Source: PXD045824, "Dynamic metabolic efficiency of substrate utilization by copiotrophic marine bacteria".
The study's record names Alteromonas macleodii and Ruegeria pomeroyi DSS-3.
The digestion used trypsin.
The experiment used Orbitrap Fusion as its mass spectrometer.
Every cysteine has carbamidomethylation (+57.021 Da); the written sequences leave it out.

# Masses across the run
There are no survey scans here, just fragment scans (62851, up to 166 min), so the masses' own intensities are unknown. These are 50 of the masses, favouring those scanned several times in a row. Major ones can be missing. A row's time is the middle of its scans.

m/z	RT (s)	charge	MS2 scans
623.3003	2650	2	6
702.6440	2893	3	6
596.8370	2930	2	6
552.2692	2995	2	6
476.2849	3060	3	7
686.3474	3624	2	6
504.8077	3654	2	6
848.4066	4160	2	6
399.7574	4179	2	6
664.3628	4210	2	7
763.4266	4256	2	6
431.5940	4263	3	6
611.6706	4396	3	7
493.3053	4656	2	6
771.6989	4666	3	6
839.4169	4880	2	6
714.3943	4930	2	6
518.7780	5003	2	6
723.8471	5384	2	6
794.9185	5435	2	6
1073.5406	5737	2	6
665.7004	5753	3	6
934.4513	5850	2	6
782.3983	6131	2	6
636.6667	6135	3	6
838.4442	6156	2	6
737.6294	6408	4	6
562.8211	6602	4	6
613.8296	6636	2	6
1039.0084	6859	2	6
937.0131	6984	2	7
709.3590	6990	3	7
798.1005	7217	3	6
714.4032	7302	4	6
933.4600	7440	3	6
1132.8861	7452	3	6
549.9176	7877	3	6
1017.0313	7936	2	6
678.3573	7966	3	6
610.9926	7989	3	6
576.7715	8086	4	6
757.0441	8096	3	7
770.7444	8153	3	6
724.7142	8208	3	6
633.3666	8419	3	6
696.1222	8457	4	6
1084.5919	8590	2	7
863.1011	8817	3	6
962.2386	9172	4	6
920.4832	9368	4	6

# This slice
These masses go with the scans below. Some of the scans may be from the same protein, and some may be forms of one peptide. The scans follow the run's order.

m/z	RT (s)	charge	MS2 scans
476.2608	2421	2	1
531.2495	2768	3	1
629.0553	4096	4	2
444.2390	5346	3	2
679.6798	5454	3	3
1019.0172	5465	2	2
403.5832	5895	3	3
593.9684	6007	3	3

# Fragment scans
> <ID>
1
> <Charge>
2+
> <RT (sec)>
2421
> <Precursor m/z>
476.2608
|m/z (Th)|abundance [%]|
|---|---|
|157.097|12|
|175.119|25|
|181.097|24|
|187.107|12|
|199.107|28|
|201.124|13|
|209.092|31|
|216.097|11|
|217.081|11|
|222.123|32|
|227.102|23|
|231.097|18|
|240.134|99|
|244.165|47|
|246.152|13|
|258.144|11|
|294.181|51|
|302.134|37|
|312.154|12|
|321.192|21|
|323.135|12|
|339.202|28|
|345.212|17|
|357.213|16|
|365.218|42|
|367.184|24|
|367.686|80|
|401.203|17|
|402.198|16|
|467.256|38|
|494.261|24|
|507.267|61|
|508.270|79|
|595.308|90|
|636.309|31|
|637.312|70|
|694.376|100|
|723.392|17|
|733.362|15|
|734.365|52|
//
Sequence: EKVTEAFK
Estimated confidence: 0.99
Labelled peaks: 294.181 y2 | 365.218 y3 | 494.261 y4 | 595.308 y5 | 694.376 y6 | 258.144 b2 | 357.213 b3 | 240.134 b2-H2O | 339.202 b3-H2O | 467.256 precursor-H2O 2+ | 302.134 int TEA | 401.203 int VTEA
Apparently also in the isolation window: AGSPEGGAFR [z=2] - 175.119 y1 | 216.097 b3 | 507.267 y5 | 636.309 y6 | 733.362 y7

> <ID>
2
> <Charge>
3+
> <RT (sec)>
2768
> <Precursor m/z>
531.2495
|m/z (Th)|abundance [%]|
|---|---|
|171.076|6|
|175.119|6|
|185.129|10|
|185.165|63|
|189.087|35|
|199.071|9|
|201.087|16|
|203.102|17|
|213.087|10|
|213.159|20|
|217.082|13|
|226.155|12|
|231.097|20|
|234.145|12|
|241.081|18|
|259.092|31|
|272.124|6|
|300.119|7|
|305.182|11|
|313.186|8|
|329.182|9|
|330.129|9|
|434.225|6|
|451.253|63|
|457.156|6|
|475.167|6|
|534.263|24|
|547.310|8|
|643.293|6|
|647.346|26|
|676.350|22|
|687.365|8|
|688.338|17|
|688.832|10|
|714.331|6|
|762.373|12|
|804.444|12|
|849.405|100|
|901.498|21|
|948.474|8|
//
Sequence: DTTEEDPKELEASK
Estimated confidence: 0.99
Labelled peaks: 234.145 y2 | 305.182 y3 | 434.225 y4 | 547.310 y5 | 676.350 y6 | 804.444 y7 | 901.498 y8 | 451.253 y8 2+ | 688.338 y12 2+ | 217.082 b2 | 199.071 b2-H2O | 300.119 b3-H2O | 189.087 a2 | 475.167 int TEED
Apparently also in the isolation window: LVSDISNASR [z=2] - 175.119 y1 | 213.159 b2 | 534.263 y5 | 647.346 y6 | 762.373 y7 | 849.405 y8 | 948.474 y9

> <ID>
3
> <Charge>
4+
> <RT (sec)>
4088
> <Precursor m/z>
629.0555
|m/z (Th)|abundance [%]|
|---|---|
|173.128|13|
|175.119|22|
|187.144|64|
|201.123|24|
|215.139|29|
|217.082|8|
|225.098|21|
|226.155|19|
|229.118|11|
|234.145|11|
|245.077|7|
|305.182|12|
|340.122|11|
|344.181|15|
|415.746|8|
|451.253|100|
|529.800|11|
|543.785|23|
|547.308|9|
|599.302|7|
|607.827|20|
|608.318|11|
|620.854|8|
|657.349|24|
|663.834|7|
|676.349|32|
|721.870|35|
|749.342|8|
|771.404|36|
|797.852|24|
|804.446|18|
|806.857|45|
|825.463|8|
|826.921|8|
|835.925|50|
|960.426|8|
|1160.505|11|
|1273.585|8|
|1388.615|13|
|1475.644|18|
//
Against scan 2, the neutral mass is about 921.47 Da heavier. Shared peaks include that scan's y2, y3, y5, y6, y7 and y8 2+.
Sequence: HSDIAELRDTTEEDPKELEASK
Estimated confidence: 0.90
Labelled peaks: 234.145 y2 | 305.182 y3 | 547.308 y5 | 676.349 y6 | 804.446 y7 | 451.253 y8 2+ | 225.098 b2 | 340.122 b3 | 749.342 b13 2+ | 806.857 b14 2+ | 797.852 b14-H2O 2+

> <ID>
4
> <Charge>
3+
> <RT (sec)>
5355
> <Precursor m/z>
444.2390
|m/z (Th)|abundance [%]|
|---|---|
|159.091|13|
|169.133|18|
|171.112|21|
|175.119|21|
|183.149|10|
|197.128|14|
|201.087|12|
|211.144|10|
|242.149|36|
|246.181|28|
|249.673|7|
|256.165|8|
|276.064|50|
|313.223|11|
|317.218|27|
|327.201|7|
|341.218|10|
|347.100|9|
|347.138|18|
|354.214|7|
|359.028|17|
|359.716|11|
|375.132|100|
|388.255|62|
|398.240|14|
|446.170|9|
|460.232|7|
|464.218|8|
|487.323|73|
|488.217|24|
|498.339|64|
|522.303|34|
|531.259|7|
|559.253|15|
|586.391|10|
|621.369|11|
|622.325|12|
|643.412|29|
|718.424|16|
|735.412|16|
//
Sequence: CDVIAEGVVAAVK
Estimated confidence: 0.99
Labelled peaks: 246.181 y2 | 317.218 y3 | 388.255 y4 | 487.323 y5 | 586.391 y6 | 643.412 y7 | 276.064 b2 | 375.132 b3 | 488.217 b4 | 559.253 b5 | 347.138 a3 | 531.259 a5 | 171.112 int VA | 201.087 int AE | 242.149 int VAA | 256.165 int GVV | 327.201 int GVVA | 341.218 int VVAA

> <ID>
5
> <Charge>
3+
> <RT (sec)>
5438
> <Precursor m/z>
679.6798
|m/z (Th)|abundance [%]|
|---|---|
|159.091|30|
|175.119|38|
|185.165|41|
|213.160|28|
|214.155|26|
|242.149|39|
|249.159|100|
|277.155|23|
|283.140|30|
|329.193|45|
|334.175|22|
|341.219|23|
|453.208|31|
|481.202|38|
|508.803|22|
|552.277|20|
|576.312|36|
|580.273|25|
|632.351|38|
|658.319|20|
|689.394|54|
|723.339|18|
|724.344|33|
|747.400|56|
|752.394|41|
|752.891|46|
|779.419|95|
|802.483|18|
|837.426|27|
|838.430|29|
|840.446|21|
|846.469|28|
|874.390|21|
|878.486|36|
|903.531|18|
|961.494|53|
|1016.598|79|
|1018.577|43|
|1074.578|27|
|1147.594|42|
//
Sequence: LYGAEPANFLDVGGGATKEK
Estimated confidence: 0.90
Labelled peaks: 747.400 y8 | 846.469 y9 | 961.494 y10 | 1074.578 y11 | 752.394 y15 2+ | 277.155 b2 | 334.175 b3 | 249.159 a2 | 283.140 int PAN | 658.319 int PANFLD | 752.891 y15 2+ 13C

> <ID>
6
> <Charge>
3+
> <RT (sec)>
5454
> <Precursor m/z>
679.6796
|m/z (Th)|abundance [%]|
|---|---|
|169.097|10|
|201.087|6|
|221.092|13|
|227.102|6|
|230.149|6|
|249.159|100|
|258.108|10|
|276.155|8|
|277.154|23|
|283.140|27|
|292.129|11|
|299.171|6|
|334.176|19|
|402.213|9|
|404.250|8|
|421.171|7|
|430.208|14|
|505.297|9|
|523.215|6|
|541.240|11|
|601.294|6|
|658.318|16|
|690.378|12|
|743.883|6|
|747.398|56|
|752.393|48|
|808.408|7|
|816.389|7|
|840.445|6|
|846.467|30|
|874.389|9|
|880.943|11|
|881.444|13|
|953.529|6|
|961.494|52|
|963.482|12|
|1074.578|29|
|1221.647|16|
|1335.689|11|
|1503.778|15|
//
The same precursor as scan 5 and at about the same time. Recurring here: that scan's b2, b3, y8, y9, y10, y11 and y15 2+.
Sequence: LYGAEPANFLDVGGGATKEK
Estimated confidence: 0.99
Labelled peaks: 276.155 y2 | 404.250 y3 | 505.297 y4 | 690.378 y7 | 747.398 y8 | 846.467 y9 | 961.494 y10 | 1074.578 y11 | 1221.647 y12 | 1335.689 y13 | 1503.778 y15 | 752.393 y15 2+ | 880.943 y18 2+ | 277.154 b2 | 334.176 b3 | 816.389 b8 | 881.444 b18 2+ | 743.883 y15-NH3 2+ | 808.408 y16-NH3 2+ | 249.159 a2 | 169.097 int PA | 201.087 int AE | 221.092 int YG | 227.102 int EP | 230.149 int TK | 258.108 int GAE | 283.140 int PAN | 292.129 int YGA | 421.171 int YGAE | 430.208 int PANF | 658.318 int PANFLD

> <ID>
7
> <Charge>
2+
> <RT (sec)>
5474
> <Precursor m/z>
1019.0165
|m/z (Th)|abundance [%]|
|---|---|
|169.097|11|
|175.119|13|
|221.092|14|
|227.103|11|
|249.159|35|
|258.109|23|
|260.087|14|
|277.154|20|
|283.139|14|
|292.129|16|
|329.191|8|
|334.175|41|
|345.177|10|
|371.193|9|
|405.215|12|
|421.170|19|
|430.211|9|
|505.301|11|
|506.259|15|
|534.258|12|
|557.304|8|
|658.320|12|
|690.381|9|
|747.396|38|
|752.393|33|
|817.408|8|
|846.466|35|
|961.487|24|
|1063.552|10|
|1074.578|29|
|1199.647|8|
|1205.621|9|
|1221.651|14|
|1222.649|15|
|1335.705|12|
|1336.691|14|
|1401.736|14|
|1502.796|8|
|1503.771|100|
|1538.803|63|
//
The same neutral mass as scan 5, in a different charge state. The peaks in common include scan 5's b2, b3, y8, y9, y10, y11 and y15 2+.
Sequence: LYGAEPANFLDVGGGATKEK
Estimated confidence: 0.99
Labelled peaks: 505.301 y4 | 690.381 y7 | 747.396 y8 | 846.466 y9 | 961.487 y10 | 1074.578 y11 | 1221.651 y12 | 1335.705 y13 | 1503.771 y15 | 752.393 y15 2+ | 277.154 b2 | 334.175 b3 | 405.215 b4 | 534.258 b5 | 249.159 a2 | 506.259 a5 | 169.097 int PA | 221.092 int YG | 227.103 int EP | 258.109 int GAE | 283.139 int PAN | 292.129 int YGA | 421.170 int YGAE | 430.211 int PANF | 658.320 int PANFLD | 1222.649 y12 13C

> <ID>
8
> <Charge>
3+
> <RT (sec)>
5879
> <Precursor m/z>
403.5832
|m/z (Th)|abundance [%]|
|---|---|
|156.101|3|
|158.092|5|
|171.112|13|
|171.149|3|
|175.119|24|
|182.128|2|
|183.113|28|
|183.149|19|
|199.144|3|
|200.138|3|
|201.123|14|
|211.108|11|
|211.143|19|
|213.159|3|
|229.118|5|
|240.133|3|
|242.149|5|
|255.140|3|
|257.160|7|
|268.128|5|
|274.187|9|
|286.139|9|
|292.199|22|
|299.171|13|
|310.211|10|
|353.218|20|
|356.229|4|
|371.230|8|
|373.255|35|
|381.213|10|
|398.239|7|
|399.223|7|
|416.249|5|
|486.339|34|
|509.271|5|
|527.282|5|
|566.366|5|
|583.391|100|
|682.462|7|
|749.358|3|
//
Sequence: EVGLQVPLVVR
Estimated confidence: 0.99
Labelled peaks: 175.119 y1 | 274.187 y2 | 373.255 y3 | 486.339 y4 | 583.391 y5 | 292.199 y5 2+ | 682.462 y6 | 229.118 b2 | 286.139 b3 | 399.223 b4 | 527.282 b5 | 158.092 y1-NH3 | 257.160 y2-NH3 | 356.229 y3-NH3 | 566.366 y5-NH3 | 211.108 b2-H2O | 268.128 b3-H2O | 381.213 b4-H2O | 509.271 b5-H2O | 201.123 a2 | 371.230 a4 | 171.112 int GL | 171.149 int VV-CO | 183.149 int PL-CO | 199.144 int VV | 211.143 int PL | 213.159 int LV | 242.149 int LQ | 299.171 int GLQ | 310.211 int VPL | 398.239 int VGLQ

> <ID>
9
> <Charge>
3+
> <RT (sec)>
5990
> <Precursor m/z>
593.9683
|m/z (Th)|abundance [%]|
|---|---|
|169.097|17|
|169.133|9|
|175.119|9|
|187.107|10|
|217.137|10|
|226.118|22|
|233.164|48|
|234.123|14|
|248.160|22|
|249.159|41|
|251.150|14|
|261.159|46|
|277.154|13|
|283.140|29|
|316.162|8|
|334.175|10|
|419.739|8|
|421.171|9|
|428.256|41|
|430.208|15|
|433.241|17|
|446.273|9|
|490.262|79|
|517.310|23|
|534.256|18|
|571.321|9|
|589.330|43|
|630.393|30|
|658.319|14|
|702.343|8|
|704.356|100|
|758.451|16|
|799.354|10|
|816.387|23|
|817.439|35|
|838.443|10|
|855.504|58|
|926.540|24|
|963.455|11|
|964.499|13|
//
Relative to scan 6, the neutral mass is about 257.13 Da lighter. Recurring here: scan 6's b2, b3 and b8. Shifted by that mass: that scan's y4 to 248.160 (y2 here), y7 to 433.241 (y5 here), y8 to 490.262 (y6 here), y9 to 589.330 (y7 here), y10 to 704.356 (y8 here).
Sequence: LYGAEPANFLDVGGGATK
Estimated confidence: 0.99
Labelled peaks: 248.160 y2 | 433.241 y5 | 490.262 y6 | 589.330 y7 | 704.356 y8 | 817.439 y9 | 277.154 b2 | 334.175 b3 | 534.256 b5 | 702.343 b7 | 816.387 b8 | 963.455 b9 | 571.321 y7-H2O | 316.162 b3-H2O | 799.354 b8-NH3 | 249.159 a2 | 169.097 int PA | 233.164 int FL-CO | 261.159 int FL | 283.140 int PAN | 421.171 int YGAE | 430.208 int PANF | 658.319 int PANFLD

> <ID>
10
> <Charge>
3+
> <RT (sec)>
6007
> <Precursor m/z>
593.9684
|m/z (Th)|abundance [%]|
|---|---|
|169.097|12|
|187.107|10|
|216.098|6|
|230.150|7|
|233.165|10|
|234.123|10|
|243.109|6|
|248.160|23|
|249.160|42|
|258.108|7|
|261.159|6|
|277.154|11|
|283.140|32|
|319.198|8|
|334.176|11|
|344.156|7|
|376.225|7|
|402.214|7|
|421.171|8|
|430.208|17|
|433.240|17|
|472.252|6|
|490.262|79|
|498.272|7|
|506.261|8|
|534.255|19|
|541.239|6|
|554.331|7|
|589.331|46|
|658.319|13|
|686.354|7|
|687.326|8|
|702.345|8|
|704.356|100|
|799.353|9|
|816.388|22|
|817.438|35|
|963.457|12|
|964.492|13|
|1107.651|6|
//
Same precursor as scan 9 and at about the same time. Shared peaks include that scan's b8, b9, y2, y5, y6, y7, y8 and y9.
Sequence: LYGAEPANFLDVGGGATK
Estimated confidence: 0.99
Labelled peaks: 248.160 y2 | 319.198 y3 | 433.240 y5 | 490.262 y6 | 589.331 y7 | 704.356 y8 | 817.438 y9 | 277.154 b2 | 334.176 b3 | 534.255 b5 | 702.345 b7 | 816.388 b8 | 963.457 b9 | 230.150 y2-H2O | 472.252 y6-H2O | 687.326 y8-NH3 | 799.353 b8-NH3 | 249.160 a2 | 506.261 a5 | 169.097 int PA | 233.165 int FL-CO | 243.109 int GGGA | 258.108 int GAE | 261.159 int FL | 283.140 int PAN | 421.171 int YGAE | 430.208 int PANF | 658.319 int PANFLD

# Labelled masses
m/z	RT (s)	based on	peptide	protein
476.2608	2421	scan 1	EKVTEAFK	sucC
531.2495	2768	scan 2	DTTEEDPKELEASK	sucC
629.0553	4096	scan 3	HSDIAELRDTTEEDPKELEASK	sucC
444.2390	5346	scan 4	CDVIAEGVVAAVK	sucC
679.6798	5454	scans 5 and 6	LYGAEPANFLDVGGGATKEK	sucC
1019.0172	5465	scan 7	LYGAEPANFLDVGGGATKEK	sucC
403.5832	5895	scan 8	EVGLQVPLVVR	sucC
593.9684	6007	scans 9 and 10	LYGAEPANFLDVGGGATK	sucC

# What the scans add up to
- Scans 1, 2, 3, 4, 5, 6, 7, 8, 9 and 10: 7 peptides of Succinate--CoA ligase [ADP-forming] subunit beta (sucC, Q5LXC4). These scans cover residues 236-257, 288-313 and 335-358 of its 397 residues.